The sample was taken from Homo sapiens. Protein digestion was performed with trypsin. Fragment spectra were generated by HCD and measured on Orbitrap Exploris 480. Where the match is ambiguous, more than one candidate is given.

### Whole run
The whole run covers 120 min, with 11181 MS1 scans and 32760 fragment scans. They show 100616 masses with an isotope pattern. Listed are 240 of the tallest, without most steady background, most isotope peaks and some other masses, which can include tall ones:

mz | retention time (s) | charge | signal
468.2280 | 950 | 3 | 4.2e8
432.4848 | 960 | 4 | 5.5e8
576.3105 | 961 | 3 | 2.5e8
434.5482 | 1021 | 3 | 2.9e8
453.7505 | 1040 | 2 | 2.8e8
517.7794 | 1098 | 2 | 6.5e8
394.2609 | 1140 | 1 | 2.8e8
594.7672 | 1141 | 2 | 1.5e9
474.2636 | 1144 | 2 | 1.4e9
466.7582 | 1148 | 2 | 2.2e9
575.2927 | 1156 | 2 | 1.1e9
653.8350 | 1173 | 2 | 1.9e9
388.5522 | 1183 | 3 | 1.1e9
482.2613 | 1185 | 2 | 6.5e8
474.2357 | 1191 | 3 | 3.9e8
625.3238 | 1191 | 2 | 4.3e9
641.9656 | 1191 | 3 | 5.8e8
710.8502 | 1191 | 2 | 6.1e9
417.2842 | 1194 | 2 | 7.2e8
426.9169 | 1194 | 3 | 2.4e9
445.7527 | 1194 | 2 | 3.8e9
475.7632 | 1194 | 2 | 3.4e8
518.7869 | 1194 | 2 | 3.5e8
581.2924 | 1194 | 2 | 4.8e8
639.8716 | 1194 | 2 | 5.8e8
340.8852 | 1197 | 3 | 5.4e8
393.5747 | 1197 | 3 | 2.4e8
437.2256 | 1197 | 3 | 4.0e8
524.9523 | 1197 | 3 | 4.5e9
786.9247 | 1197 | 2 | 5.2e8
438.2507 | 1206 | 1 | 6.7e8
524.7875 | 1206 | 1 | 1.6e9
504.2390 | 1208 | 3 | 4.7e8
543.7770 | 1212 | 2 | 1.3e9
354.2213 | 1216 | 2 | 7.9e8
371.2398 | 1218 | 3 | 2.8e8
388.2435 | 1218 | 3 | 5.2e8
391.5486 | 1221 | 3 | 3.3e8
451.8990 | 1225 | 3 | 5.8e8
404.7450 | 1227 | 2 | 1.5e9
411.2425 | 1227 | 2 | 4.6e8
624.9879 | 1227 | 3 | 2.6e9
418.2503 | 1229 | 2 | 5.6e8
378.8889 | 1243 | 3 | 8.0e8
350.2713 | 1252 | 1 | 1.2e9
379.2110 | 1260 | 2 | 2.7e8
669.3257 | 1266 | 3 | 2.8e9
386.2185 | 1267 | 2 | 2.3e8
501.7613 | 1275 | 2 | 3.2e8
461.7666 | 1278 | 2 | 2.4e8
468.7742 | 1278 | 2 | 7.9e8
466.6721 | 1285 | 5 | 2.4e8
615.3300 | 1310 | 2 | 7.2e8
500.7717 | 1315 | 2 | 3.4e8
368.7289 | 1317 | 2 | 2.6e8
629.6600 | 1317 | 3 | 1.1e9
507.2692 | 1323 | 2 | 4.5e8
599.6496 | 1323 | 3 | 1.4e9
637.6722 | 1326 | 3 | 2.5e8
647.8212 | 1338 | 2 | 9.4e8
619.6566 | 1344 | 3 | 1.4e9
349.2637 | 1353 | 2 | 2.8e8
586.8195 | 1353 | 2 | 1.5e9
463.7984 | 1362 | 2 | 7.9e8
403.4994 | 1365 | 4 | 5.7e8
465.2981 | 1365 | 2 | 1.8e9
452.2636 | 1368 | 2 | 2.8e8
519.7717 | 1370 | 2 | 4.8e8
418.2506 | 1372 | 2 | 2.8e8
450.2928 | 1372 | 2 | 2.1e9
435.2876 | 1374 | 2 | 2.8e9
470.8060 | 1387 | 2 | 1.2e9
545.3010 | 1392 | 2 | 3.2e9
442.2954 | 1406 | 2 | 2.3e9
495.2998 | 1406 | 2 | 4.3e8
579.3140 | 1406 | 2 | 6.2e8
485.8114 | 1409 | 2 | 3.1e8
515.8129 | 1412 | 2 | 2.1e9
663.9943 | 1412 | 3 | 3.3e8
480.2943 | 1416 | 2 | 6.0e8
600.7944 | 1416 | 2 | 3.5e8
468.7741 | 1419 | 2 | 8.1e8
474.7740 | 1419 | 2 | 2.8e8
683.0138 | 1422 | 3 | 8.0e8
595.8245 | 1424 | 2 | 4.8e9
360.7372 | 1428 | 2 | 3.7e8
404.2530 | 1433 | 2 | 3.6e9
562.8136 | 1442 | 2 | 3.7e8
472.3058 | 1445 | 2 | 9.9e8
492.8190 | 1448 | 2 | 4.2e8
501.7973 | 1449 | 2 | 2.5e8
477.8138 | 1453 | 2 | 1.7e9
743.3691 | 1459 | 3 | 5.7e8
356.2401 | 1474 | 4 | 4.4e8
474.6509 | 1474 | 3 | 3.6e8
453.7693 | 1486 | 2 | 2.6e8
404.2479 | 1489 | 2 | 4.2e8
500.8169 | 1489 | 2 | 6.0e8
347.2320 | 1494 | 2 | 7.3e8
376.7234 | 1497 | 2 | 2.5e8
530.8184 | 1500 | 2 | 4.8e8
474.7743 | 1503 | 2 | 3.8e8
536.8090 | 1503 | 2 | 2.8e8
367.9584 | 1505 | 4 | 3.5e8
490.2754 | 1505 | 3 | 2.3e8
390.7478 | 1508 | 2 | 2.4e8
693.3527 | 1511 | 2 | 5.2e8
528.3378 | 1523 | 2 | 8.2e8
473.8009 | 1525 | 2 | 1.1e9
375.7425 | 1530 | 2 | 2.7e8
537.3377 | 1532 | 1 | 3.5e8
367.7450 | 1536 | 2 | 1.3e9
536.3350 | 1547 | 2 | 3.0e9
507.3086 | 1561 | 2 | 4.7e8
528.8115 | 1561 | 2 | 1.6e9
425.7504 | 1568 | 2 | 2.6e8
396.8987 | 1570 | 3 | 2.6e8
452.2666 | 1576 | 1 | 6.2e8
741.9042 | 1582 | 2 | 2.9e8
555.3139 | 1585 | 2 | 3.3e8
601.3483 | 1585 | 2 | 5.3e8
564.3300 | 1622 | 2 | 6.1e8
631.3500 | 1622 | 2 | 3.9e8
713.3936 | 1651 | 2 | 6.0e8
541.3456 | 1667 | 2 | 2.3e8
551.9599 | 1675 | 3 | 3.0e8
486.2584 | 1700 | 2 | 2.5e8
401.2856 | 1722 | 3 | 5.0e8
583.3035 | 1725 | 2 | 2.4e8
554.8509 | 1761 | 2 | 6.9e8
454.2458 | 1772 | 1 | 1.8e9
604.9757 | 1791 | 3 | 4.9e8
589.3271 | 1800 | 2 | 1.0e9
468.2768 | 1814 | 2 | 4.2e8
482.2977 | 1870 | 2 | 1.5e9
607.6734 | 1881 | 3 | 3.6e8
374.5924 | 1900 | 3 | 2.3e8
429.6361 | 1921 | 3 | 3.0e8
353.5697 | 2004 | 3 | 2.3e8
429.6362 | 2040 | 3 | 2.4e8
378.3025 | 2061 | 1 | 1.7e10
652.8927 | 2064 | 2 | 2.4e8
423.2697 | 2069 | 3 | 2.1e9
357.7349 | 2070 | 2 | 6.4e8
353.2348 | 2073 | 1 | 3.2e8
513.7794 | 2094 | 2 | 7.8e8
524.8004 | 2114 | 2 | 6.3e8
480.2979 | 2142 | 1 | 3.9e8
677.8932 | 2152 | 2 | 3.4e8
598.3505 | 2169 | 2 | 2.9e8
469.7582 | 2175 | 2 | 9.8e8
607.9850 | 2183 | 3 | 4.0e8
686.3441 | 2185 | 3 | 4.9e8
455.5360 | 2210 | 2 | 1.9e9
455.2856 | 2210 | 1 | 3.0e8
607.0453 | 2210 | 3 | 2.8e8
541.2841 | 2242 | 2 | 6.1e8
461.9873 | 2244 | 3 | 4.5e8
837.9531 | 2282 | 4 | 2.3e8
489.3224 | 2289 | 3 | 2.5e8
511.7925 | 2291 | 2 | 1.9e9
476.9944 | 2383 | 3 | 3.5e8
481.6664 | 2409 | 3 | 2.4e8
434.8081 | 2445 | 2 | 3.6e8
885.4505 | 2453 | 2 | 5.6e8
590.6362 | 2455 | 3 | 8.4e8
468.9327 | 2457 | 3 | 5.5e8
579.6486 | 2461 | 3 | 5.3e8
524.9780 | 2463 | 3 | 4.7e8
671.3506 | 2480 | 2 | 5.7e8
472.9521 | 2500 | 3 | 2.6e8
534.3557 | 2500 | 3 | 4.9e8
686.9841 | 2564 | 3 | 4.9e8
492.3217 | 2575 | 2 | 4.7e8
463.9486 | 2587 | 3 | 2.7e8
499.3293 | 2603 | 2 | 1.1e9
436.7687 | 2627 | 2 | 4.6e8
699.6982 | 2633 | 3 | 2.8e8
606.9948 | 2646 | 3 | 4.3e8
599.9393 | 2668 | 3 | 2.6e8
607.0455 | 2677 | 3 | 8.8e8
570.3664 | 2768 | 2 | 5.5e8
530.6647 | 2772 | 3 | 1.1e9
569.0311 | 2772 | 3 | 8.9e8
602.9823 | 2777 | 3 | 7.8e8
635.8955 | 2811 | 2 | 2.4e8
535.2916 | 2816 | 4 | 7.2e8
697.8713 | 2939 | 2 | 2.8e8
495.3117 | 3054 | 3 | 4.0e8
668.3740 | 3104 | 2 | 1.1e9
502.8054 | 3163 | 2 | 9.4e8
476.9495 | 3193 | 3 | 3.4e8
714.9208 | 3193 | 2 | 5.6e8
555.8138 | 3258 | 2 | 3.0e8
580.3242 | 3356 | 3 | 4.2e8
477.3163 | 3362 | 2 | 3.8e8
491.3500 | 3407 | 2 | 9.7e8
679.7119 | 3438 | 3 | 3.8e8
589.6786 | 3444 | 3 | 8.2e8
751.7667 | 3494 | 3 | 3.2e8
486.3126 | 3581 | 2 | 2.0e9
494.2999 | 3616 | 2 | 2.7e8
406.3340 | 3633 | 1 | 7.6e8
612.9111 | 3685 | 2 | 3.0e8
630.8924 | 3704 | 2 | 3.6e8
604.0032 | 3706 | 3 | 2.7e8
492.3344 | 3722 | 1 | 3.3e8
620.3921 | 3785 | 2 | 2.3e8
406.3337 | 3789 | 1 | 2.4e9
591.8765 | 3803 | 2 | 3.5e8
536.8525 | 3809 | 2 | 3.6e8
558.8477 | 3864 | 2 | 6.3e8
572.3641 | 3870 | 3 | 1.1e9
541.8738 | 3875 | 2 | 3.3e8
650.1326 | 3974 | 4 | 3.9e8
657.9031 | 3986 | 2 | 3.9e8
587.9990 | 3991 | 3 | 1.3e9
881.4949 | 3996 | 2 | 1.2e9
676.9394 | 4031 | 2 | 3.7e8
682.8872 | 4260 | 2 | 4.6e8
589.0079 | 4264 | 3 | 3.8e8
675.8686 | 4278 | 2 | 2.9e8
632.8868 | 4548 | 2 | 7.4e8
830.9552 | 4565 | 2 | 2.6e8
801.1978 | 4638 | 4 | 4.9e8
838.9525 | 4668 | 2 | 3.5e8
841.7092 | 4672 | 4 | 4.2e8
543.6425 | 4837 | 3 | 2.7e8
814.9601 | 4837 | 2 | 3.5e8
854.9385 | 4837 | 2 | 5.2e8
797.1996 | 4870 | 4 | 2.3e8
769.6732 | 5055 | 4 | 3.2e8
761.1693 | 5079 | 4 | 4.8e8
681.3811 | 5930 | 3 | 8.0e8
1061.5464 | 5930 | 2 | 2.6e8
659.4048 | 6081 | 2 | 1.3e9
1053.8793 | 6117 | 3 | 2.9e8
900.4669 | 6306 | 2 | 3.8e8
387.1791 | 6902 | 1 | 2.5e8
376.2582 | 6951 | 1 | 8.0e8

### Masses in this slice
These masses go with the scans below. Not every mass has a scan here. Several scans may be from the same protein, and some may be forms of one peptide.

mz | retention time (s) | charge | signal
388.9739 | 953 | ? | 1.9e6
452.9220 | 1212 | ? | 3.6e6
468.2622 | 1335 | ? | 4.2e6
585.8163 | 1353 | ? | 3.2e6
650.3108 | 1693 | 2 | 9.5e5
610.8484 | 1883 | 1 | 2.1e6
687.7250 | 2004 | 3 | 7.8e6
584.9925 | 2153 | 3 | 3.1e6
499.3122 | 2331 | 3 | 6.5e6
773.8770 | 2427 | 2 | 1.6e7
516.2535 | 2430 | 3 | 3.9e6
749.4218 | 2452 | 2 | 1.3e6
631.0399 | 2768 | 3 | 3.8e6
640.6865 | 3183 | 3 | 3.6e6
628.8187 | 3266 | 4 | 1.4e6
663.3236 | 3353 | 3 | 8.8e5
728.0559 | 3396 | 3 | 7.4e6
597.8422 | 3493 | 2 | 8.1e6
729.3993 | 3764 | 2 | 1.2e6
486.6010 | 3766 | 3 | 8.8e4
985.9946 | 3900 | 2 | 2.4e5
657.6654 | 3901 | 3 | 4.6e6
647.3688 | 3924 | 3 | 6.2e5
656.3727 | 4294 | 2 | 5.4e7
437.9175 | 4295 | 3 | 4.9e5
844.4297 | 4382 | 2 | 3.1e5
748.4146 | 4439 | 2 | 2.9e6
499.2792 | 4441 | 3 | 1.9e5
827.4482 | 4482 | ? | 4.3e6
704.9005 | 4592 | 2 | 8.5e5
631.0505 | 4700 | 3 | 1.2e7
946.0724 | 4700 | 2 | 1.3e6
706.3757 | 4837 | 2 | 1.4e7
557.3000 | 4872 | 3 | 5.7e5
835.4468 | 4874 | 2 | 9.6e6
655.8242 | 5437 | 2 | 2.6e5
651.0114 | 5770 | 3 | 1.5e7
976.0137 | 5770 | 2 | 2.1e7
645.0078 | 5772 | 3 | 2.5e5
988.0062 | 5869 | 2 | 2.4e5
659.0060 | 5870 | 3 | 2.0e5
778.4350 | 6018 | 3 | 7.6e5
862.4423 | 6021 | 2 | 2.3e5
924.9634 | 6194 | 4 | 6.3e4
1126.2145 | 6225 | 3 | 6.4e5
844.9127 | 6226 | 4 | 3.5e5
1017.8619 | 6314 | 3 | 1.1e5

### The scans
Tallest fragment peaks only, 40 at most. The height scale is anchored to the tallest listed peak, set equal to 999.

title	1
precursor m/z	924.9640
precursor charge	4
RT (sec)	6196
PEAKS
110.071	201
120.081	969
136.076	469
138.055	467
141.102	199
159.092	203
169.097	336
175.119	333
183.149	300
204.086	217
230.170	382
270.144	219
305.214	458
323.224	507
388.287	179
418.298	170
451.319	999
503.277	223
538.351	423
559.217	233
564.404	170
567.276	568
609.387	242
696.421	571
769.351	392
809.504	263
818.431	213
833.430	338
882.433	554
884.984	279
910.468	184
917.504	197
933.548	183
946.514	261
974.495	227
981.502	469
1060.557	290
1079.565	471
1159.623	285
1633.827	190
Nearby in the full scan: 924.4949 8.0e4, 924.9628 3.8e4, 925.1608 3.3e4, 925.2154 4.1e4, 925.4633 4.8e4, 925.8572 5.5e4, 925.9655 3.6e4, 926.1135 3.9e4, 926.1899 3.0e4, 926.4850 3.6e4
Marked peaks:
  175.119 y1 +R
  933.548 y4 +K(+304.21)YY
  1633.827 y10
  910.468 y12²⁺ +SV
  974.495 y13²⁺ +Q
  1079.565 y15²⁺ +PI
  567.276 b2 +(+304.21)-M(+15.99)D
  769.351 b3 +W(+15.99)
  882.433 b4 +L
  981.502 b5 +V
  503.277 b2-CH4SO
  818.431 b4-CH4SO
  917.504 b5-CH4SO
  270.144 internal-PAT
  559.217 internal-PATC(+57.02)E
  120.081 imm(F)
  136.076 imm(Y)
  159.092 imm(W)
  305.214 intact tag
Best match: (+304.21)-M(+15.99)DW(+15.99)LVPATC(+57.02)EPIQSVFFFSGDK(+304.21)YYR
How sure: 40%

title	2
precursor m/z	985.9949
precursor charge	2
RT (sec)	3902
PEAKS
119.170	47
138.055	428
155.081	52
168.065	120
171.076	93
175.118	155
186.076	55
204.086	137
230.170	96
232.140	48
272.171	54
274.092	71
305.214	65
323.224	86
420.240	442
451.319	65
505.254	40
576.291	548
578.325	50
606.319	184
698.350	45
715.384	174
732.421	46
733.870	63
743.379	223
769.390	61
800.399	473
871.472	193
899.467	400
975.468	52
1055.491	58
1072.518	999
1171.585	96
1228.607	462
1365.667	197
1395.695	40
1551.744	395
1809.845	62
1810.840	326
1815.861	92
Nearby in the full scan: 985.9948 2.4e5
Marked peaks:
  175.118 y1 +R
  232.140 y2 +G
  505.254 y5 +AMA
  576.291 y6 +A
  975.468 y10
  1072.518 y11 +P
  1171.585 y12 +V
  1228.607 y13 +G
  1365.667 y14 +H
  1551.744 y15 +W
  420.240 b1 +(+304.21)-D
  606.319 b2 +W
  743.379 b3 +H
  800.399 b4 +G
  899.467 b5 +V
  1395.695 b10
  698.350 b10²⁺
  733.870 b11²⁺ +A
  769.390 b12²⁺ +A
  1055.491 y11-NH3
  578.325 a2
  715.384 a3
  871.472 a5
  155.081 internal-PG
  305.214 intact tag
Best match: (+304.21)-DWHGVPGQVDAAMAGR
How sure: 99%

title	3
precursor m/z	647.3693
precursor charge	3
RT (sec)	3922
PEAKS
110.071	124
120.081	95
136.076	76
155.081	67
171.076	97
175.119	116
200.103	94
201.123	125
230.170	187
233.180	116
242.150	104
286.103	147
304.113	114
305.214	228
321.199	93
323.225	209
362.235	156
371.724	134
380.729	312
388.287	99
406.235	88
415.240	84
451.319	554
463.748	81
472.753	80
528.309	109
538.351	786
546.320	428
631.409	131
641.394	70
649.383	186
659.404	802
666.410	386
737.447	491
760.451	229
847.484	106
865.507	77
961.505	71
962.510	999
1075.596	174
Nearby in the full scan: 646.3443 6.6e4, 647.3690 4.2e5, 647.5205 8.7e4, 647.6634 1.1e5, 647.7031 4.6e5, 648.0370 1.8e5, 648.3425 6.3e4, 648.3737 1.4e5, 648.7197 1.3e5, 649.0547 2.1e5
Marked peaks:
  451.319 y1 +K(+304.21)
  538.351 y2 +S
  666.410 y3 +Q
  737.447 y4 +A
  865.507 y5 +Q
  362.235 b1 +(+304.21)-G
  546.320 b3 +PS
  659.404 b4 +L
  760.451 b5 +T
  847.484 b6 +S
  962.510 b7 +D
  1075.596 b8 +L
  649.383 y3-NH3
  528.309 b3-H2O
  641.394 b4-H2O
  631.409 a4
  200.103 internal-QA
  201.123 internal-SL
  242.150 internal-LQ
  286.103 internal-TSD-H2O
  304.113 internal-TSD
  305.214 intact tag
Best match: (+304.21)-GPSLTSDLQAQSK(+304.21)
How sure: 99%

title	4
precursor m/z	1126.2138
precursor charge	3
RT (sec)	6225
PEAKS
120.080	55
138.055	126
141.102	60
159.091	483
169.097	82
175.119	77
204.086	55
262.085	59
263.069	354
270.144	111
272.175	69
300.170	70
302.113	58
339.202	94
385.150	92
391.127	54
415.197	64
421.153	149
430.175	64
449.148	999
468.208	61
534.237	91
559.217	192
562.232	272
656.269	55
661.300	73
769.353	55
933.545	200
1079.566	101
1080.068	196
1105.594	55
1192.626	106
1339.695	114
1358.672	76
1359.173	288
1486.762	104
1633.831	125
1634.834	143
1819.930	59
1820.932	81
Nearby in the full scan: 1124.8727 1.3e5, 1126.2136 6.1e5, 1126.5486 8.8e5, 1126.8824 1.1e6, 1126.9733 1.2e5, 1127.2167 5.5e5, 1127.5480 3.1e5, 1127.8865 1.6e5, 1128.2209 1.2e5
Marked peaks:
  175.119 y1 +R
  933.545 y4 +K(+304.21)YY
  1105.594 y6 +GD
  1192.626 y7 +S
  1339.695 y8 +F
  1486.762 y9 +F
  1633.831 y10 +F
  1819.930 y12 +SV
  1079.566 y15²⁺ +PIQ
  1358.672 y20²⁺
  263.069 b2 +M(+15.99)D
  449.148 b3 +W
  562.232 b4 +L
  661.300 b5 +V
  385.150 b3-CH4SO
  421.153 a3
  534.237 a4
  141.102 internal-PA-CO
  169.097 internal-PA
  262.085 internal-TC(+57.02)
  270.144 internal-PAT
  272.175 internal-WL-CO
  300.170 internal-WL
  302.113 internal-DW
  339.202 internal-PIQ
  391.127 internal-TC(+57.02)E
  415.197 internal-DWL
  430.175 internal-PATC(+57.02)
  559.217 internal-PATC(+57.02)E
  656.269 internal-PATC(+57.02)EP
  120.080 imm(F)
  159.091 imm(W)
  1080.068 y15²⁺+i
  1634.834 y10+i
  1820.932 y12+i
Best match: M(+15.99)DWLVPATC(+57.02)EPIQSVFFFSGDK(+304.21)YYR
How sure: 98%

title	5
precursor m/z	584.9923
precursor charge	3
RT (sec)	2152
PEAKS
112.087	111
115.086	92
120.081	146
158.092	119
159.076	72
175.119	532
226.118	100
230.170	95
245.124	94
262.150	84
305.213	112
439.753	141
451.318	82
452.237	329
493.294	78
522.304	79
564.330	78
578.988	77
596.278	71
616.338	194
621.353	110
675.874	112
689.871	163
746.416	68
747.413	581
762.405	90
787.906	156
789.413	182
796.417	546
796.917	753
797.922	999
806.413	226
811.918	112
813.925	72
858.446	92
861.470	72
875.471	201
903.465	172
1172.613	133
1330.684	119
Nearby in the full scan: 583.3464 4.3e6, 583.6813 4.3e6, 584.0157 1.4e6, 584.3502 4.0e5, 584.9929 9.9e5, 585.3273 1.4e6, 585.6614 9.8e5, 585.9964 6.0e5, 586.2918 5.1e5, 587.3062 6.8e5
Marked peaks:
  175.119 y1 +R
  262.150 y2 +S
  522.304 y4 +FI
  747.413 y6 +PQ
  875.471 y7 +Q
  493.294 b2 +(+304.21)-TS
  564.330 b3 +A
  621.353 b4 +G
  439.753 b6²⁺ +TR
  616.338 b9²⁺ +QPQ
  689.871 b10²⁺ +F
  746.416 b11²⁺ +I
  158.092 y1-NH3
  245.124 y2-NH3
  858.446 y7-NH3
  1172.613 y10-NH3
  1330.684 y12-NH3
  861.470 b6-NH3
  578.988 precursor-H2O³⁺
  159.076 internal-SA
  226.118 internal-QP
  112.087 imm(R-NH3)
  120.081 imm(F)
  305.213 intact tag
Best match: (+304.21)-TSAGTRQPQFISR
How sure: 99%

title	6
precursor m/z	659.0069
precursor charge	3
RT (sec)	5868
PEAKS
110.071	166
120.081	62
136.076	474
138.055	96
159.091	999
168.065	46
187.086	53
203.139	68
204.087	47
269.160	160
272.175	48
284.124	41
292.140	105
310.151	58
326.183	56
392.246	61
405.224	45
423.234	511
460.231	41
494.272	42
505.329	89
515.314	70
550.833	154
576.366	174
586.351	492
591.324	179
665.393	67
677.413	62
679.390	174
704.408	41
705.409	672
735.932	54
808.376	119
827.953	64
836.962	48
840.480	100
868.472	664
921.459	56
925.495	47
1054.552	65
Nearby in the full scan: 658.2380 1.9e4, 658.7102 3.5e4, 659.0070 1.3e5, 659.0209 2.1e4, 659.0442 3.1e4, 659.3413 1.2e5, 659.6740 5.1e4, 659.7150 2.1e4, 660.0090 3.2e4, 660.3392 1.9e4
Marked peaks:
  269.160 y2 +HL
  326.183 y3 +G
  423.234 y4 +P
  494.272 y5 +A
  591.324 y6 +P
  808.376 y8 +GC(+57.02)
  921.459 y9 +L
  392.246 b1 +(+304.21)-S
  505.329 b2 +I
  576.366 b3 +A
  705.409 b4 +Q(+0.98)
  868.472 b5 +Y
  1054.552 b6 +W
  405.224 y4-H2O
  677.413 a4
  840.480 a5
  292.140 internal-PGH
  460.231 internal-PAPGH
  110.071 imm(H)
  136.076 imm(Y)
  159.091 imm(W)
Best match: (+304.21)-SIAQ(+0.98)YWLGC(+57.02)PAPGHL
How sure: 99%

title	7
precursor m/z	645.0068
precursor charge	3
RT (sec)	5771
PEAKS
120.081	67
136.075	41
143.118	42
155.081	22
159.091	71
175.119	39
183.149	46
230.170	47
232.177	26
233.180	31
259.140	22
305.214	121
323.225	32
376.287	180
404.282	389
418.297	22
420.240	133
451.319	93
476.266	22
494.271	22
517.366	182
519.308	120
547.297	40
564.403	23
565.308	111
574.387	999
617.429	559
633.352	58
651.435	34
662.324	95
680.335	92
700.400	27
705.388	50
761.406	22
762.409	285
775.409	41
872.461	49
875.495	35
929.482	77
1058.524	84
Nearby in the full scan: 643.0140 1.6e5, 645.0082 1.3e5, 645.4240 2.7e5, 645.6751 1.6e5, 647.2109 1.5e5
Marked peaks:
  175.119 y1 +R
  494.271 y4 +AFT
  565.308 y5 +A
  662.324 y6 +D(-18.01)
  775.409 y7 +I
  872.461 y8 +P
  929.482 y9 +G
  1058.524 y10 +E
  420.240 b1 +(+304.21)-D
  519.308 b2 +V
  705.388 b3 +W
  762.409 b4 +G
  875.495 b5 +I
  259.140 y2-NH3
  547.297 y5-H2O
  120.081 imm(F)
  159.091 imm(W)
  305.214 intact tag
Best match: (+304.21)-DVWGIEGPID(-18.01)AAFTR
How sure: 80%

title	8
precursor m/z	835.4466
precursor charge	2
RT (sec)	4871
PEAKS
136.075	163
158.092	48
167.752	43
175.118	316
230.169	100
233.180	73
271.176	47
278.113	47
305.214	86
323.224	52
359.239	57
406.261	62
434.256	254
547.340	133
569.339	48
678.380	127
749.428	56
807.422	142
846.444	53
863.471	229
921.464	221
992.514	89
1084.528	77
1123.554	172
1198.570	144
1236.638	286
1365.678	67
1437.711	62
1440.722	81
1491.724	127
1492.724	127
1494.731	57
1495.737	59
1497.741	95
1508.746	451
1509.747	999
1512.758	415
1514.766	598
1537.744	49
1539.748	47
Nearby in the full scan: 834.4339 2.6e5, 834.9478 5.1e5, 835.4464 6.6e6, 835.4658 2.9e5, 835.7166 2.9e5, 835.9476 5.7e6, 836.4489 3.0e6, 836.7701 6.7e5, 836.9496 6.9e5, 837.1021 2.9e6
Marked peaks:
  175.118 y1 +R
  359.239 y3 +AL
  749.428 y6 +YNI
  863.471 y7 +N
  992.514 y8 +E
  1123.554 y9 +M
  1236.638 y10 +I
  434.256 b1 +(+304.21)-E
  547.340 b2 +I
  678.380 b3 +M
  807.422 b4 +E
  921.464 b5 +N
  1084.528 b6 +Y
  1198.570 b7 +N
  158.092 y1-NH3
  271.176 y2-NH3
  569.339 y5-NH3
  846.444 y7-NH3
  406.261 a1
  278.113 internal-NY
  136.075 imm(Y)
  305.214 intact tag
Best match: (+304.21)-EIMENYNIALR
How sure: 99%

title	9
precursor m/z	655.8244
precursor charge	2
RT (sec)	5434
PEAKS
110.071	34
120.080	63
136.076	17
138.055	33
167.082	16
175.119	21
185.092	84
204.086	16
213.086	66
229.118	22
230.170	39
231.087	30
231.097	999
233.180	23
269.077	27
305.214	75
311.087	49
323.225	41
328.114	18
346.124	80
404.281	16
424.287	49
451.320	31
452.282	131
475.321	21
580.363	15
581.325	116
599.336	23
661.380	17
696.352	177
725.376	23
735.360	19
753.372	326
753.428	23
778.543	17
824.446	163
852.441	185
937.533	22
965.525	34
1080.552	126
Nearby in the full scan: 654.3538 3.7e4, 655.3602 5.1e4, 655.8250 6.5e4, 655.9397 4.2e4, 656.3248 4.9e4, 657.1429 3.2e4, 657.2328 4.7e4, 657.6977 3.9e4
Marked peaks:
  231.097 y2 +PD
  346.124 y3 +D
  452.282 b1 +(+304.21)-F
  581.325 b2 +E
  696.352 b3 +D
  753.372 b4 +G
  852.441 b5 +V
  965.525 b6 +L
  1080.552 b7 +D
  213.086 y2-H2O
  328.114 y3-H2O
  735.360 b4-H2O
  424.287 a1
  725.376 a4
  824.446 a5
  937.533 a6
  229.118 internal-LD
  120.080 imm(F)
  305.214 intact tag
Best match: (+304.21)-FEDGVLDPD
How sure: 99%

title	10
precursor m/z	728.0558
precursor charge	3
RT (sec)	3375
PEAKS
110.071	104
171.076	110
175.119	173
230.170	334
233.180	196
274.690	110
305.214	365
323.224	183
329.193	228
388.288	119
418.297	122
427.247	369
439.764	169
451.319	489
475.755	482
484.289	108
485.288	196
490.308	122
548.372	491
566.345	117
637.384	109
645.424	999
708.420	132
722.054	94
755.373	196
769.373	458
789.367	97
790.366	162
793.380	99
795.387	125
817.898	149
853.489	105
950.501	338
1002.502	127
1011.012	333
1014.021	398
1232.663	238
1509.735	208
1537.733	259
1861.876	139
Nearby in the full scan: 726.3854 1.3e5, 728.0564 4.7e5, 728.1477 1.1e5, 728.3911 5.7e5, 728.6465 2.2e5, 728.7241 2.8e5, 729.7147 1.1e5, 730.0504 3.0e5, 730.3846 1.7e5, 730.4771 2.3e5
Marked peaks:
  451.319 y1 +K(+304.21)
  548.372 y2 +P
  274.690 y2²⁺
  645.424 y3 +P
  1232.663 y8
  418.297 b1 +(+304.21)-I
  950.501 b5
  475.755 b5²⁺
  1537.733 b10
  769.373 b10²⁺
  817.898 b11²⁺ +P
  1509.735 a10
  722.054 precursor-H2O³⁺
  305.214 intact tag
Best match: (+304.21)-ITC(+57.02)RN(+0.98)GQWSEPPK(+304.21)
How sure: 80%

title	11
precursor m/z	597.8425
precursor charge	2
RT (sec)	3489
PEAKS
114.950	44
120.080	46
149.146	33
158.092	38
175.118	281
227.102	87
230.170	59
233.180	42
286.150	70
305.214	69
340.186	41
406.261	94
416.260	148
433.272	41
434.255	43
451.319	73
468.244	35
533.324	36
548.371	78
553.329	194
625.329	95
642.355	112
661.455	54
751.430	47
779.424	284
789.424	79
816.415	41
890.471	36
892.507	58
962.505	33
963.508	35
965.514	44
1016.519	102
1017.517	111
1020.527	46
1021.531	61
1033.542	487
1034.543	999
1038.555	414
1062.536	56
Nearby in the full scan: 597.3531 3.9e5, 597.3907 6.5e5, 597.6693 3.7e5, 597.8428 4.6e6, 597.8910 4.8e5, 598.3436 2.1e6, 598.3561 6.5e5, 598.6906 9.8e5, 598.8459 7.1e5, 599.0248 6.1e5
Marked peaks:
  175.118 y1 +R
  416.260 y3 +IQ
  642.355 y5 +PE
  789.424 y6 +F
  406.261 b1 +(+304.21)-T
  553.329 b2 +F
  779.424 b4 +PE
  892.507 b5 +I
  158.092 y1-NH3
  286.150 y2-NH3
  625.329 y5-NH3
  751.430 a4
  340.186 internal-PEI
  468.244 internal-PEIQ
  120.080 imm(F)
  305.214 intact tag
Best match: (+304.21)-TFPEIQR
How sure: 99%

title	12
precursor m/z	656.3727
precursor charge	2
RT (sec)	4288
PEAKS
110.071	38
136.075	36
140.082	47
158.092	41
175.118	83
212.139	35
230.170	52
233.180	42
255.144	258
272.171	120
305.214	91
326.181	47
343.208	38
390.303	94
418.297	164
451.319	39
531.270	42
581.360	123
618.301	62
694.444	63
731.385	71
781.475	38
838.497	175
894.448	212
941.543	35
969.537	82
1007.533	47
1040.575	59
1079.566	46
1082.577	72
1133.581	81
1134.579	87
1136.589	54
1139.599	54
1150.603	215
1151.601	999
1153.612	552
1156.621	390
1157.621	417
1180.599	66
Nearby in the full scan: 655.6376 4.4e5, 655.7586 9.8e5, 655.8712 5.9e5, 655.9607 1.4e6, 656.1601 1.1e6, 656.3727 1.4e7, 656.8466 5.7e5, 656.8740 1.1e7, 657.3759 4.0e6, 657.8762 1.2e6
Marked peaks:
  175.118 y1 +R
  272.171 y2 +P
  343.208 y3 +A
  531.270 y5 +GM
  618.301 y6 +S
  731.385 y7 +I
  894.448 y8 +Y
  418.297 b1 +(+304.21)-I
  581.360 b2 +Y
  694.444 b3 +I
  781.475 b4 +S
  838.497 b5 +G
  969.537 b6 +M
  1040.575 b7 +A
  158.092 y1-NH3
  255.144 y2-NH3
  326.181 y3-NH3
  390.303 a1
  941.543 a6
  136.075 imm(Y)
  305.214 intact tag
Best match: (+304.21)-IYISGMAPR
How sure: 99%

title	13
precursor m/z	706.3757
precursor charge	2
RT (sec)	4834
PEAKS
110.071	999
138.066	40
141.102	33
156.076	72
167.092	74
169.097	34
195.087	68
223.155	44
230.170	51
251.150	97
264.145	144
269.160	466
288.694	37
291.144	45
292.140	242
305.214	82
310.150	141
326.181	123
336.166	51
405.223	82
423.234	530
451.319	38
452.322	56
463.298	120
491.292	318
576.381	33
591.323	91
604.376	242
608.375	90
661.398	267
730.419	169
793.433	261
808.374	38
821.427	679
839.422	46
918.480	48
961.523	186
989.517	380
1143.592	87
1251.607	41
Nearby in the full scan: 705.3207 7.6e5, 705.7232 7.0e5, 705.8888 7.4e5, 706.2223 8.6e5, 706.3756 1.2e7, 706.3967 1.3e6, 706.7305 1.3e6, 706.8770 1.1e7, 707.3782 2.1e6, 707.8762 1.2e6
Against scan 6, the neutral mass is about 563.26 Da lighter. Shared peaks include that scan's y2, y3, y4, y6 and y8. Shifted by that mass: that scan's b6 to 491.292 (b1 here).
Marked peaks:
  269.160 y2 +HL
  326.181 y3 +G
  423.234 y4 +P
  591.323 y6 +PA
  808.374 y8 +GC(+57.02)
  491.292 b1 +(+304.21)-W
  604.376 b2 +L
  661.398 b3 +G
  821.427 b4 +C(+57.02)
  918.480 b5 +P
  989.517 b6 +A
  1143.592 b8 +PG
  251.150 y2-H2O
  405.223 y4-H2O
  463.298 a1
  576.381 a2
  793.433 a4
  961.523 a6
  141.102 internal-PA-CO
  167.092 internal-GH-CO
  169.097 internal-PA
  195.087 internal-GH
  292.140 internal-PGH
  110.071 imm(H)
  305.214 intact tag
Best match: (+304.21)-WLGC(+57.02)PAPGHL
How sure: 99%

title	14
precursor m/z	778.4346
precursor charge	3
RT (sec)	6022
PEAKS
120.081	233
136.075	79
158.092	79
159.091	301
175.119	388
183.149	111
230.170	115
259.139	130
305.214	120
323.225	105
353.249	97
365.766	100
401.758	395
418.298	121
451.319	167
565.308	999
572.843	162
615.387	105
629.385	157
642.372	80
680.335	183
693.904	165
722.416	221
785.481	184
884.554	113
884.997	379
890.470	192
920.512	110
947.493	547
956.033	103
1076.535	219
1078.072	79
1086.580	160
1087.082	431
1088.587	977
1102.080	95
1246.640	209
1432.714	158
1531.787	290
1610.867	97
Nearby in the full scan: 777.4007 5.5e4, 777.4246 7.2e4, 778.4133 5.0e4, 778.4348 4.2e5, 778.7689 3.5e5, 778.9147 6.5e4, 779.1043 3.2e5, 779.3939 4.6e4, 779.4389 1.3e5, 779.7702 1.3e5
Marked peaks:
  175.119 y1 +R
  565.308 y5
  680.335 y6 +D
  890.470 y8 +PI
  947.493 y9 +G
  1076.535 y10 +E
  1246.640 y12 +GI
  1432.714 y13 +W
  1531.787 y14 +V
  418.298 b1 +(+304.21)-L
  401.758 b4²⁺ +IRD
  572.843 b7²⁺ +VWG
  629.385 b8²⁺ +I
  693.904 b9²⁺ +E
  722.416 b10²⁺ +G
  884.997 b13²⁺ +PID
  920.512 b14²⁺ +A
  956.033 b15²⁺ +A
  158.092 y1-NH3
  259.139 y2-NH3
  785.481 b4-NH3
  884.554 b5-NH3
  120.081 imm(F)
  159.091 imm(W)
  305.214 intact tag
Best match: (+304.21)-LIRDVWGIEGPIDAAFTR
How sure: 99%

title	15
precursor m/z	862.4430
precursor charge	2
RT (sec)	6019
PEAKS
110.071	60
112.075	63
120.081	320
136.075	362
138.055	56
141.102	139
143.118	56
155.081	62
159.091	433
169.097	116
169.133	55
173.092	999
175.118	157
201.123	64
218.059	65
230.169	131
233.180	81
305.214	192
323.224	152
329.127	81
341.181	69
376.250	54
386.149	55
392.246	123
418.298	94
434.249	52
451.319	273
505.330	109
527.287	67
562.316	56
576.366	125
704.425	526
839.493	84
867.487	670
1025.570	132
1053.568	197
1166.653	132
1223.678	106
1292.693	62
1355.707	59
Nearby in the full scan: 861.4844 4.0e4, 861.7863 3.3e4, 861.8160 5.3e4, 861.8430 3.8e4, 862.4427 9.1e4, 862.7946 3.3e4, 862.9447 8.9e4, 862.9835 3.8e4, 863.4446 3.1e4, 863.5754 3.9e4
Compared with scan 6, this peptide measures about 251.13 Da lighter. Shared peaks include that scan's b1, b2 and b3.
Marked peaks:
  173.092 y2 +PG
  341.181 y4 +PA
  392.246 b1 +(+304.21)-S
  505.330 b2 +I
  576.366 b3 +A
  704.425 b4 +Q
  867.487 b5 +Y
  1053.568 b6 +W
  1166.653 b7 +L
  1223.678 b8 +G
  155.081 y2-H2O
  839.493 a5
  1025.570 a6
  141.102 internal-PA-CO
  169.097 internal-PA
  218.059 internal-GC(+57.02)
  329.127 internal-C(+57.02)PA
  386.149 internal-GC(+57.02)PA
  136.075 imm(Y)
  159.091 imm(W)
  305.214 intact tag
Best match: (+304.21)-SIAQYWLGC(+57.02)PAPG
How sure: 99%

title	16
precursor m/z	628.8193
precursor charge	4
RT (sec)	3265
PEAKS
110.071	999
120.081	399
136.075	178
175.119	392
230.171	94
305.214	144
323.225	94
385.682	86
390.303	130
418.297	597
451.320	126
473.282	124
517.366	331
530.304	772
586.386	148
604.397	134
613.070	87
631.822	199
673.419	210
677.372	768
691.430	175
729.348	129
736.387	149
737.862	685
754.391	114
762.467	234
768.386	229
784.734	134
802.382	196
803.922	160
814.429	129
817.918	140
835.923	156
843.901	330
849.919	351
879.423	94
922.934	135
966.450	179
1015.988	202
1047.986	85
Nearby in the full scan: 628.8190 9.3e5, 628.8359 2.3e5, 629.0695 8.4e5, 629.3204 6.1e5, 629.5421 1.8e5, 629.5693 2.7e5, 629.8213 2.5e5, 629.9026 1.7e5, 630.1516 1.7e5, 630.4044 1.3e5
Marked peaks:
  175.119 y1 +R
  473.282 y4 +QAV
  530.304 y5 +G
  677.372 y6 +F
  814.429 y7 +H
  631.822 y10²⁺ +REY
  737.862 y12²⁺ +PD
  802.382 y13²⁺ +E
  1047.986 y18²⁺
  418.297 b1 +(+304.21)-I
  517.366 b2 +V
  604.397 b3 +S
  691.430 b4 +S
  762.467 b5 +A
  768.386 b11²⁺
  849.919 b12²⁺ +Y
  729.348 y12-NH3²⁺
  1015.988 y18-CH4SO²⁺
  586.386 b3-H2O
  673.419 b4-H2O
  390.303 a1
  110.071 imm(H)
  120.081 imm(F)
  136.075 imm(Y)
  305.214 intact tag
Best match: (+304.21)-IVSSAM(+15.99)EPDREYHFGQAVR
How sure: 99%

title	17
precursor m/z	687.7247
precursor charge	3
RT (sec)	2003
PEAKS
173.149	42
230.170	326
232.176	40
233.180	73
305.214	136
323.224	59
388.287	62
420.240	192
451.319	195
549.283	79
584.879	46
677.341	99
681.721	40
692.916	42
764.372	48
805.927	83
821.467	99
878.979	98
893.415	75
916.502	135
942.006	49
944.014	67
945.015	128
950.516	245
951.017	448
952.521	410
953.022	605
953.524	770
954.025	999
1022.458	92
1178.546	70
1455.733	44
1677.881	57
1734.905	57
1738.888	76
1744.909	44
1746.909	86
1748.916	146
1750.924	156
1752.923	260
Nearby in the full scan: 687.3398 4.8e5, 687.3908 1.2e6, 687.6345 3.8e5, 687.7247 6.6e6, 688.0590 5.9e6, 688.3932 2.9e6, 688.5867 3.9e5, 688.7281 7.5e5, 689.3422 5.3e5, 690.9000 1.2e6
Marked peaks:
  584.879 y4²⁺
  692.916 y6²⁺ +ES
  944.014 b8²⁺
  681.721 precursor-H2O³⁺
  305.214 intact tag
Best match: (+304.21)-C(+57.02)DPESEK(+304.21)K(+304.21)R
How sure: 55%
Other contenders: (+304.21)-DC(+57.02)PESEK(+304.21)K(+304.21)R (confidence 5%)

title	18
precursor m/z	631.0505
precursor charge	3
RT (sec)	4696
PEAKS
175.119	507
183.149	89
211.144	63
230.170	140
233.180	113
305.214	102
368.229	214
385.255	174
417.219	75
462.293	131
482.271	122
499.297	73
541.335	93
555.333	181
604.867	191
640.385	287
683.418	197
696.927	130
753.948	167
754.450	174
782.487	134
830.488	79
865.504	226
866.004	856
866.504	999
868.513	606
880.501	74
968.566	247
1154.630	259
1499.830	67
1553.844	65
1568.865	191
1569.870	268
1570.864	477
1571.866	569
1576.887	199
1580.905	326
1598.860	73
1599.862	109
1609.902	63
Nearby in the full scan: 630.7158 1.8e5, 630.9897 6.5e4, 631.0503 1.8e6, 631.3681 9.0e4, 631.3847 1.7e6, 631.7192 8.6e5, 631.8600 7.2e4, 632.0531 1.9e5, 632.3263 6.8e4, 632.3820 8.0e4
Marked peaks:
  175.119 y1 +R
  385.255 y3 +PL
  499.297 y4 +N
  683.418 y6 +AL
  782.487 y7 +V
  968.566 y8 +W
  1154.630 y10 +GE
  462.293 b3²⁺ +(+304.21)-K(+304.21)GE
  555.333 b4²⁺ +W
  604.867 b5²⁺ +V
  640.385 b6²⁺ +A
  696.927 b7²⁺ +L
  753.948 b8²⁺ +N
  368.229 y3-NH3
  482.271 y4-NH3
  305.214 intact tag
  754.450 b8²⁺+i
Best match: (+304.21)-K(+304.21)GEWVALNPLR
How sure: 99%

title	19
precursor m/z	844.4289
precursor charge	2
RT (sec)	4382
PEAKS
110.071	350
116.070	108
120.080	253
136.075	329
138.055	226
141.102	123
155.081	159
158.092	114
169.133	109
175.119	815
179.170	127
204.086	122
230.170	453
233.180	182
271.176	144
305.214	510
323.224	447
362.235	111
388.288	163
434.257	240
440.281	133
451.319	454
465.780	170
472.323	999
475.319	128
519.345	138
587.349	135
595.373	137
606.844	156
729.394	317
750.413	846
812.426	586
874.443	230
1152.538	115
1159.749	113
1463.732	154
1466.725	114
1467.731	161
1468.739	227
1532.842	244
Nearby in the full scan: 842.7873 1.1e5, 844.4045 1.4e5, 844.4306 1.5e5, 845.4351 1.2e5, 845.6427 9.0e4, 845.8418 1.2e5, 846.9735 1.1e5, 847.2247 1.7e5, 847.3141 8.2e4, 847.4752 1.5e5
Marked peaks:
  175.119 y1 +R
  472.323 y4 +IAL
  587.349 y5 +N(+0.98)
  750.413 y6 +Y
  434.257 b1 +(+304.21)-E
  158.092 y1-NH3
  271.176 y2-NH3
  874.443 b5-CH4SO
  1152.538 b7-CH4SO
  519.345 a2
  812.426 precursor-CH4SO²⁺
  136.075 imm(Y)
  305.214 intact tag
Best match: (+304.21)-EIM(+15.99)EN(+0.98)YN(+0.98)IALR
How sure: 98%

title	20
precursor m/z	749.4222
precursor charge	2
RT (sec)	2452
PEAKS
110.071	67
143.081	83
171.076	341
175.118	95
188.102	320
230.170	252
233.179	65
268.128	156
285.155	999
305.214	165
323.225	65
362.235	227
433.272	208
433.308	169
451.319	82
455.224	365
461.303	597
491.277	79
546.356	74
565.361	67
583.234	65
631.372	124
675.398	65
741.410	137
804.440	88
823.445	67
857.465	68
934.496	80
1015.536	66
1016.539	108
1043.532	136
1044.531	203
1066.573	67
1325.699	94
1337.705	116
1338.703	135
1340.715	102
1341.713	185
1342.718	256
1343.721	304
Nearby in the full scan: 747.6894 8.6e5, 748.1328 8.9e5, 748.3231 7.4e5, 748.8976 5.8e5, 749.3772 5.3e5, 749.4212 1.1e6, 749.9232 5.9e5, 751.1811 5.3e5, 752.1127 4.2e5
Marked peaks:
  451.319 y1 +K(+304.21)
  565.361 y2 +N
  823.445 y4 +EE
  433.272 b1 +(+304.21)-Q
  546.356 b2 +L
  675.398 b3 +E
  804.440 b4 +E
  433.308 y1-H2O
  305.214 intact tag
Best match: (+304.21)-QLEEENK(+304.21)
How sure: 90%

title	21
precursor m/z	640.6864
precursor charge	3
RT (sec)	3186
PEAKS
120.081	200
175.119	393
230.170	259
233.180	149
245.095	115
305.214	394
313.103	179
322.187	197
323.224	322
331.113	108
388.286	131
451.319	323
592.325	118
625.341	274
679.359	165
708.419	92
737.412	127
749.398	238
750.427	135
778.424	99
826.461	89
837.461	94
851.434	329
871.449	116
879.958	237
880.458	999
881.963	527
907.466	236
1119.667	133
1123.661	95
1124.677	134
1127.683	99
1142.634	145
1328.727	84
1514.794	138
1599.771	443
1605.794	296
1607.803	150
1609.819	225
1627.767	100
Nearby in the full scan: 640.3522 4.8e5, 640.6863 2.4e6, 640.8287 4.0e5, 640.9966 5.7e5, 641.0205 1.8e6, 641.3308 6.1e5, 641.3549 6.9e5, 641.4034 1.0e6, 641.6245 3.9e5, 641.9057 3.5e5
Marked peaks:
  175.119 y1 +R
  1142.634 y6
  1328.727 y8 +SV
  1514.794 y10 +GE
  592.325 b3 +(+304.21)-TGE
  679.359 b4 +S
  778.424 b5 +V
  907.466 b6 +E
  750.427 y3-NH3
  120.081 imm(F)
  305.214 intact tag
Best match: (+304.21)-TGESVEFVC(+57.02)K(+304.21)R
How sure: 99%

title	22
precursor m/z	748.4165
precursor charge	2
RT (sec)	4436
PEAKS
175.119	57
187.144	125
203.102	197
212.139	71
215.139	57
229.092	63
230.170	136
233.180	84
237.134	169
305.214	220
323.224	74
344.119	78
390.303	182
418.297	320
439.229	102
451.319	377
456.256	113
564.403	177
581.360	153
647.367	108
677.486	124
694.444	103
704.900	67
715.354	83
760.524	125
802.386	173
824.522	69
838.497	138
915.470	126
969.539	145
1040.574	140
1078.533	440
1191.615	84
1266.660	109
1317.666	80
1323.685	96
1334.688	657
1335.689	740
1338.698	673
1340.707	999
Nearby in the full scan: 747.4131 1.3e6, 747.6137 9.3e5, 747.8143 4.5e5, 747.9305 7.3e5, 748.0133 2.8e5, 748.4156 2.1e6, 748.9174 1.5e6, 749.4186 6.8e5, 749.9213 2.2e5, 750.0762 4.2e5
Compared with scan 12, the neutral mass is about 184.09 Da heavier. The peaks in common include scan 12's b1, b2, b3, b5, b6 and b7. Moved by the same mass: that scan's y2 to 456.256 (y4 here), y5 to 715.354 (y7 here), y6 to 802.386 (y8 here), y7 to 915.470 (y9 here), y8 to 1078.533 (y10 here).
Marked peaks:
  203.102 y2 +PS
  456.256 y4 +PR
  715.354 y7 +GMA
  802.386 y8 +S
  915.470 y9 +I
  1078.533 y10 +Y
  418.297 b1 +(+304.21)-I
  581.360 b2 +Y
  694.444 b3 +I
  838.497 b5 +SG
  969.539 b6 +M
  1040.574 b7 +A
  647.367 b9²⁺ +PR
  439.229 y4-NH3
  390.303 a1
  305.214 intact tag
Best match: (+304.21)-IYISGMAPRPS
How sure: 99%

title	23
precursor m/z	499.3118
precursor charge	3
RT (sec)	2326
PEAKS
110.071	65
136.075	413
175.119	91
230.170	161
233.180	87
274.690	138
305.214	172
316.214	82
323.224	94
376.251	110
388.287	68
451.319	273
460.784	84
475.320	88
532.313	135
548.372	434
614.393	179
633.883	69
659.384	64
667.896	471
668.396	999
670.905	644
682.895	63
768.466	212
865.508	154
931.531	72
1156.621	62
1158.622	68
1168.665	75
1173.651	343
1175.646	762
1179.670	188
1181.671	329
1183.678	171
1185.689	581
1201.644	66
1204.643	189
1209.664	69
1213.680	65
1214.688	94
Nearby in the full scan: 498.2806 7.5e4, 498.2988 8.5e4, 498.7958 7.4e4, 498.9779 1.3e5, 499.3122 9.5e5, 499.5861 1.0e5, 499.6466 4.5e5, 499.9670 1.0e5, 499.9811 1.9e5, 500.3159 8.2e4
Marked peaks:
  451.319 y1 +K(+304.21)
  548.372 y2 +P
  274.690 y2²⁺
  865.508 y5 +PGY
  376.251 b1 +(+304.21)-A
  475.320 b2 +V
  316.214 b3²⁺ +R
  614.393 b3-NH3
  931.531 b6-NH3
  136.075 imm(Y)
  305.214 intact tag
Best match: (+304.21)-AVRPGYPK(+304.21)
How sure: 99%

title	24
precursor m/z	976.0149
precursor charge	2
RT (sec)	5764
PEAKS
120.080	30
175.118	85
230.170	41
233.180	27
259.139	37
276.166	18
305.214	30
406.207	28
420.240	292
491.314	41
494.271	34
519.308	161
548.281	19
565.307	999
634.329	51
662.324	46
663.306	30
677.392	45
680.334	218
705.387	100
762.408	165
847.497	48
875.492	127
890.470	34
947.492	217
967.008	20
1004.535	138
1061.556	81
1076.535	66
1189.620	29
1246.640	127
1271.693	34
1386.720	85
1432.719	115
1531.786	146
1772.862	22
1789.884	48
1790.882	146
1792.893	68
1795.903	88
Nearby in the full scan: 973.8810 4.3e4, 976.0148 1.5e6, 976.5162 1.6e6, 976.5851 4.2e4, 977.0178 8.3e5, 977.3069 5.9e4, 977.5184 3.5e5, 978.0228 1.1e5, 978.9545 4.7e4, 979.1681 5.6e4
Relative to scan 14, the neutral mass is about 382.27 Da lighter. Recurring here: scan 14's y5, y6, y8, y9, y10, y12, y13 and y14.
Marked peaks:
  175.118 y1 +R
  276.166 y2 +T
  494.271 y4 +AF
  565.307 y5 +A
  680.334 y6 +D
  890.470 y8 +PI
  947.492 y9 +G
  1076.535 y10 +E
  1189.620 y11 +I
  1246.640 y12 +G
  1432.719 y13 +W
  1531.786 y14 +V
  420.240 b1 +(+304.21)-D
  519.308 b2 +V
  705.387 b3 +W
  762.408 b4 +G
  875.492 b5 +I
  1004.535 b6 +E
  1061.556 b7 +G
  1271.693 b9 +PI
  1386.720 b10 +D
  259.139 y2-NH3
  406.207 y3-NH3
  548.281 y5-NH3
  662.324 y6-H2O
  663.306 y6-NH3
  491.314 a2
  677.392 a3
  847.497 a5
  967.008 precursor-H2O²⁺
  120.080 imm(F)
  305.214 intact tag
Best match: (+304.21)-DVWGIEGPIDAAFTR
How sure: 99%

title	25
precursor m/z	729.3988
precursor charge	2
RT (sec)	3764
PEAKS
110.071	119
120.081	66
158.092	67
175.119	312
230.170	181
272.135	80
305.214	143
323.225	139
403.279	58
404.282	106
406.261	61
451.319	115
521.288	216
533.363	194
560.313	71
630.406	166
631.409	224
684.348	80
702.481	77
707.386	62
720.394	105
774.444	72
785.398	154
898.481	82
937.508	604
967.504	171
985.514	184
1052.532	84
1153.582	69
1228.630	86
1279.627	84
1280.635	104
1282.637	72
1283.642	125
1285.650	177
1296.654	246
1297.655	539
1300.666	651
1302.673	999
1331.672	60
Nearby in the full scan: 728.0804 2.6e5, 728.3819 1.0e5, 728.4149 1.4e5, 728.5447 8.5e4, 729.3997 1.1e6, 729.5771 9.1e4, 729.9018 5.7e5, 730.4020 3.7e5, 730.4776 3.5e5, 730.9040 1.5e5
Marked peaks:
  175.119 y1 +R
  560.313 y5
  774.444 y7 +TL
  937.508 y8 +Y
  1052.532 y9 +D
  406.261 b1 +(+304.21)-T
  521.288 b2 +D
  684.348 b3 +Y
  785.398 b4 +T
  898.481 b5 +L
  985.514 b6 +S
  158.092 y1-NH3
  272.135 y2-NH3
  967.504 b6-H2O
  720.394 precursor-H2O²⁺
  305.214 intact tag
Best match: (+304.21)-TDYTLSIANR
How sure: 99%

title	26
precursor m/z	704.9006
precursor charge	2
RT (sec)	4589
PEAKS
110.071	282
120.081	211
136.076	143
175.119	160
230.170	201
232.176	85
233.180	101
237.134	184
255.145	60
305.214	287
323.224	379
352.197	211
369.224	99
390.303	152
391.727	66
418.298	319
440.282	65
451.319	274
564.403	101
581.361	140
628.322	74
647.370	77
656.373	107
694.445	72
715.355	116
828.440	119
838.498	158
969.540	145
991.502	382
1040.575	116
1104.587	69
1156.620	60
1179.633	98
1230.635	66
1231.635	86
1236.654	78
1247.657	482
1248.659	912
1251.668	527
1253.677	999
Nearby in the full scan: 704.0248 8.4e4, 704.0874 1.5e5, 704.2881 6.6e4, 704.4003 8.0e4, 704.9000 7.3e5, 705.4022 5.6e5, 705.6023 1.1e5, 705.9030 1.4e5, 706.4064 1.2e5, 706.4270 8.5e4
Against scan 22, the neutral mass is about 87.03 Da lighter. The peaks in common include that scan's b1, b2, b3, b5, b6, b7 and b9²⁺. Moved by the same mass: scan 22's y4 to 369.224 (y3 here), y7 to 628.322 (y6 here), y8 to 715.355 (y7 here), y9 to 828.440 (y8 here), y10 to 991.502 (y9 here).
Marked peaks:
  369.224 y3 +PRP
  628.322 y6 +GMA
  715.355 y7 +S
  828.440 y8 +I
  991.502 y9 +Y
  418.298 b1 +(+304.21)-I
  581.361 b2 +Y
  694.445 b3 +I
  838.498 b5 +SG
  969.540 b6 +M
  1040.575 b7 +A
  647.370 b9²⁺ +PR
  255.145 y2-NH3
  352.197 y3-NH3
  390.303 a1
  136.076 imm(Y)
  305.214 intact tag
Best match: (+304.21)-IYISGMAPRP
How sure: 99%

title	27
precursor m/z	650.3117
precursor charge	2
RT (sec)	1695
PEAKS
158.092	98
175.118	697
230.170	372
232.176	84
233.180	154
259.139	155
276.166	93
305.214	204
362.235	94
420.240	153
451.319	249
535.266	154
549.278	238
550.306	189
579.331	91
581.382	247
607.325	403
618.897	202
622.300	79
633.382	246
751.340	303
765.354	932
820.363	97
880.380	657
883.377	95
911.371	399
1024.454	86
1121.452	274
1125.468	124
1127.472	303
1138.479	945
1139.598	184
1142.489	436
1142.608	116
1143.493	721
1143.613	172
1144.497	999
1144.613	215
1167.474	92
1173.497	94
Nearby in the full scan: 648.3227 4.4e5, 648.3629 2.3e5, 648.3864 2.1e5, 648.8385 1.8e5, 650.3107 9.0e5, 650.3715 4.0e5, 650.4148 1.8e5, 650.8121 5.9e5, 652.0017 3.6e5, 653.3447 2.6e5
Marked peaks:
  175.118 y1 +R
  276.166 y2 +T
  549.278 y4 +C(+57.02)I
  765.354 y6 +SE
  880.380 y7 +D
  420.240 b1 +(+304.21)-D
  535.266 b2 +D
  622.300 b3 +S
  751.340 b4 +E
  911.371 b5 +C(+57.02)
  1024.454 b6 +I
  158.092 y1-NH3
  259.139 y2-NH3
  883.377 a5
  305.214 intact tag
Best match: (+304.21)-DDSEC(+57.02)ITR
How sure: 99%

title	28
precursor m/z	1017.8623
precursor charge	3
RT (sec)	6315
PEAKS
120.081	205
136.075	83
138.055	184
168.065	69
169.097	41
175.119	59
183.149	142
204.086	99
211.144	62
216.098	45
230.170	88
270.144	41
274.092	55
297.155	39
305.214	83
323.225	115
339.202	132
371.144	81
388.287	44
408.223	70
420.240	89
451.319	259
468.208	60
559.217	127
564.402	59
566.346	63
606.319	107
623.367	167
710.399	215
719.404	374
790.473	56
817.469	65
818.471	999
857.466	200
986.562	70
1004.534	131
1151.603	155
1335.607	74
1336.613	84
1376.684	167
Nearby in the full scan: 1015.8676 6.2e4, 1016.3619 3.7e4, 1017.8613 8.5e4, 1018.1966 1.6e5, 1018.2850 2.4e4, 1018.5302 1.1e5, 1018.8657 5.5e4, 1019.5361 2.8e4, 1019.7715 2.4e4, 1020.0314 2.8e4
Marked peaks:
  451.319 y1 +K(+304.21)
  566.346 y2 +D
  623.367 y3 +G
  710.399 y4 +S
  857.466 y5 +F
  1004.534 y6 +F
  1151.603 y7 +F
  420.240 b1 +(+304.21)-D
  606.319 b2 +W
  719.404 b3 +L
  818.471 b4 +V
  986.562 b6 +PA
  1376.684 b9 +TC(+57.02)E
  790.473 a4
  169.097 internal-PA
  183.149 internal-PI-CO
  211.144 internal-PI
  216.098 internal-QS
  270.144 internal-PAT
  339.202 internal-PIQ
  559.217 internal-PATC(+57.02)E
  120.081 imm(F)
  305.214 intact tag
Best match: (+304.21)-DWLVPATC(+57.02)EPIQSVFFFSGDK(+304.21)
How sure: 99%

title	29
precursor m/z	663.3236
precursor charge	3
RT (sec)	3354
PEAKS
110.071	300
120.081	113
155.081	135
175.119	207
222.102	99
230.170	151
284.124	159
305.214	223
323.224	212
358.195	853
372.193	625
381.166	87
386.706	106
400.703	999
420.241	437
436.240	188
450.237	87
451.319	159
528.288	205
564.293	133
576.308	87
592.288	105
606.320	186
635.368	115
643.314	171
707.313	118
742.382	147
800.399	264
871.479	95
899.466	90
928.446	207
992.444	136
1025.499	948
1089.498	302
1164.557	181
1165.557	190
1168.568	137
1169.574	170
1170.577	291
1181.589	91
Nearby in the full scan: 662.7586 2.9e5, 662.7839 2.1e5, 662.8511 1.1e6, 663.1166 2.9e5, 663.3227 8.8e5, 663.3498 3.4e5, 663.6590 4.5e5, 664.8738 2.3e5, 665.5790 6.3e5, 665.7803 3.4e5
Against scan 2, this peptide measures about 16.97 Da heavier. Shared peaks include that scan's b1, b2, b4, b5 and y1. Shifted by that mass: that scan's y10 to 992.444, y11 to 1089.498.
Marked peaks:
  175.119 y1 +R
  592.288 y6
  707.313 y7 +D
  992.444 y10 +GQ(+0.98)V
  1089.498 y11 +P
  420.241 b1 +(+304.21)-D
  606.320 b2 +W
  372.193 b3²⁺ +H
  800.399 b4 +G
  400.703 b4²⁺
  899.466 b5 +V
  450.237 b5²⁺
  528.288 y6-CH4SO
  643.314 y7-CH4SO
  742.382 y8-CH4SO
  928.446 y10-CH4SO
  1025.499 y11-CH4SO
  1181.589 y13-CH4SO
  1165.557 b8-NH3
  155.081 internal-PG
  284.124 internal-PGQ(+0.98)
  381.166 internal-WHG
  110.071 imm(H)
  305.214 intact tag
Best match: (+304.21)-DWHGVPGQ(+0.98)VDAAM(+15.99)AGR
How sure: 90%

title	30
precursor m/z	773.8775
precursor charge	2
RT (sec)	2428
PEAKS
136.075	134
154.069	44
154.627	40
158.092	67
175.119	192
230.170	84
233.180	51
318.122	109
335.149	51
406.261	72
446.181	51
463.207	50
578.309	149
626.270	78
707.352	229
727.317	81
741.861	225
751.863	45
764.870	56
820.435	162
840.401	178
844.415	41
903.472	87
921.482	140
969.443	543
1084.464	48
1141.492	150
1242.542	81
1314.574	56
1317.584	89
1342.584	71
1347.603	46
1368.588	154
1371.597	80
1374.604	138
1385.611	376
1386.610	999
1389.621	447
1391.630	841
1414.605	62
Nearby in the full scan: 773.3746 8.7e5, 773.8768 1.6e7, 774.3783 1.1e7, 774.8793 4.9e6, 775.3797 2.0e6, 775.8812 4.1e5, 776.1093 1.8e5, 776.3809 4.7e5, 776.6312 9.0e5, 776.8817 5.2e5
Marked peaks:
  175.119 y1 +R
  335.149 y2 +C(+57.02)
  463.207 y3 +Q
  626.270 y4 +Y
  727.317 y5 +T
  840.401 y6 +I
  969.443 y7 +E
  1084.464 y8 +D
  1141.492 y9 +G
  406.261 b1 +(+304.21)-T
  578.309 b3 +GD
  707.352 b4 +E
  820.435 b5 +I
  921.482 b6 +T
  158.092 y1-NH3
  318.122 y2-NH3
  446.181 y3-NH3
  903.472 b6-H2O
  764.870 precursor-H2O²⁺
  136.075 imm(Y)
Best match: (+304.21)-TGDEITYQC(+57.02)R
How sure: 99%

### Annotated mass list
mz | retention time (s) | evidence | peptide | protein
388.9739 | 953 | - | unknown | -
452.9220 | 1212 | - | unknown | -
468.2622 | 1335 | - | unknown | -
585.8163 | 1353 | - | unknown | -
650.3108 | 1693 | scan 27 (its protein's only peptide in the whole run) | (+304.21)-DDSEC(+57.02)ITR | LEAP2 (rests on one peptide)
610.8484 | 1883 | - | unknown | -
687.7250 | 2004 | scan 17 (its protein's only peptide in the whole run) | (+304.21)-C(+57.02)DPESEK(+304.21)K(+304.21)R (uncertain) | SERPINB10, if the peptide is right (rests on one peptide)
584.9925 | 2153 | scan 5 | (+304.21)-TSAGTRQPQFISR | VTN
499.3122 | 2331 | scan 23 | (+304.21)-AVRPGYPK(+304.21) | VTN
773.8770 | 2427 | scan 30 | (+304.21)-TGDEITYQC(+57.02)R | CFH
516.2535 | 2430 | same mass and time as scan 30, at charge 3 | (+304.21)-TGDEITYQC(+57.02)R | CFH
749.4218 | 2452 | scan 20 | (+304.21)-QLEEENK(+304.21) | MYH3 (or a close relative)
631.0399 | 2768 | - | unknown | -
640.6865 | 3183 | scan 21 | (+304.21)-TGESVEFVC(+57.02)K(+304.21)R | CFH
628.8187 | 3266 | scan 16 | (+304.21)-IVSSAM(+15.99)EPDREYHFGQAVR | CFH
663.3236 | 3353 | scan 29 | (+304.21)-DWHGVPGQ(+0.98)VDAAM(+15.99)AGR | VTN
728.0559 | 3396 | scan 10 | (+304.21)-ITC(+57.02)RN(+0.98)GQWSEPPK(+304.21) (uncertain) | CFH (or a close relative), if the peptide is right
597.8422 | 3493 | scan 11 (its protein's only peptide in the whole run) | (+304.21)-TFPEIQR | Immunoglobulin delta heavy chain (P0DOX3) (or a close relative) (rests on one peptide)
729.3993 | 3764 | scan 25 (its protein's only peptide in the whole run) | (+304.21)-TDYTLSIANR | SERPINB12 (rests on one peptide)
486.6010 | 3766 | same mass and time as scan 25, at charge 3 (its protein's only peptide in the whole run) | (+304.21)-TDYTLSIANR | SERPINB12 (rests on one peptide)
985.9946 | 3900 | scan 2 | (+304.21)-DWHGVPGQVDAAMAGR | VTN
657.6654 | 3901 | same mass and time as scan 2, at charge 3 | (+304.21)-DWHGVPGQVDAAMAGR | VTN
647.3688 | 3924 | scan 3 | (+304.21)-GPSLTSDLQAQSK(+304.21) | VTN
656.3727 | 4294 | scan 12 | (+304.21)-IYISGMAPR | VTN
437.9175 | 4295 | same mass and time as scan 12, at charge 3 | (+304.21)-IYISGMAPR | VTN
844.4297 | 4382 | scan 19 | (+304.21)-EIM(+15.99)EN(+0.98)YN(+0.98)IALR | CFH (or a close relative)
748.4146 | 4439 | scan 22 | (+304.21)-IYISGMAPRPS | VTN
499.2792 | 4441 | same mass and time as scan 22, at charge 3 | (+304.21)-IYISGMAPRPS | VTN
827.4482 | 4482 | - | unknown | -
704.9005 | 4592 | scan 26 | (+304.21)-IYISGMAPRP | VTN
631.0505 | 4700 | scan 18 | (+304.21)-K(+304.21)GEWVALNPLR | CFH
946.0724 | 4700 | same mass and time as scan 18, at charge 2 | (+304.21)-K(+304.21)GEWVALNPLR | CFH
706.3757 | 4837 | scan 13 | (+304.21)-WLGC(+57.02)PAPGHL | VTN
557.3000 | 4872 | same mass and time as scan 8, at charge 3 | (+304.21)-EIMENYNIALR | CFH (or a close relative)
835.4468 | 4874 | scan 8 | (+304.21)-EIMENYNIALR | CFH (or a close relative)
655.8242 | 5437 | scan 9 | (+304.21)-FEDGVLDPD | VTN
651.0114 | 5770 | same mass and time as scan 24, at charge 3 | (+304.21)-DVWGIEGPIDAAFTR | VTN
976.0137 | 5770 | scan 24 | (+304.21)-DVWGIEGPIDAAFTR | VTN
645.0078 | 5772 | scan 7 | (+304.21)-DVWGIEGPID(-18.01)AAFTR (uncertain) | VTN, if the peptide is right
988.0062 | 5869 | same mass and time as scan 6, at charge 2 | (+304.21)-SIAQ(+0.98)YWLGC(+57.02)PAPGHL | VTN
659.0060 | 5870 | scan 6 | (+304.21)-SIAQ(+0.98)YWLGC(+57.02)PAPGHL | VTN
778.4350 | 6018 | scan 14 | (+304.21)-LIRDVWGIEGPIDAAFTR | VTN
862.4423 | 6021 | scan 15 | (+304.21)-SIAQYWLGC(+57.02)PAPG | VTN
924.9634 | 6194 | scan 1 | (+304.21)-M(+15.99)DW(+15.99)LVPATC(+57.02)EPIQSVFFFSGDK(+304.21)YYR (only a guess) | VTN, if the peptide is right
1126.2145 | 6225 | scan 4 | M(+15.99)DWLVPATC(+57.02)EPIQSVFFFSGDK(+304.21)YYR | VTN
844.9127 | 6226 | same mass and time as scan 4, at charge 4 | M(+15.99)DWLVPATC(+57.02)EPIQSVFFFSGDK(+304.21)YYR | VTN
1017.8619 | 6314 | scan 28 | (+304.21)-DWLVPATC(+57.02)EPIQSVFFFSGDK(+304.21) | VTN

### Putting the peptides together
- Scans 2, 3, 4, 5, 6, 9, 12, 13, 14, 15, 22, 23, 24, 26, 28 and 29: 15 peptides of Vitronectin (VTN, P04004). These scans cover residues 95-107, 187-212, 230-238, 325-364, 422-446 and 464-478 of its 478 residues. Scans 1 and 7 may belong here too.
- Scans 8, 16, 18, 19, 21 and 30: 5 peptides of Complement factor H (CFH, P08603). These scans cover residues 68-78, 157-175, 286-295, 1172-1182 and 1193-1203 of its 1231 residues. 1 of the peptides could also come from a close relative. Scan 10 may belong here too.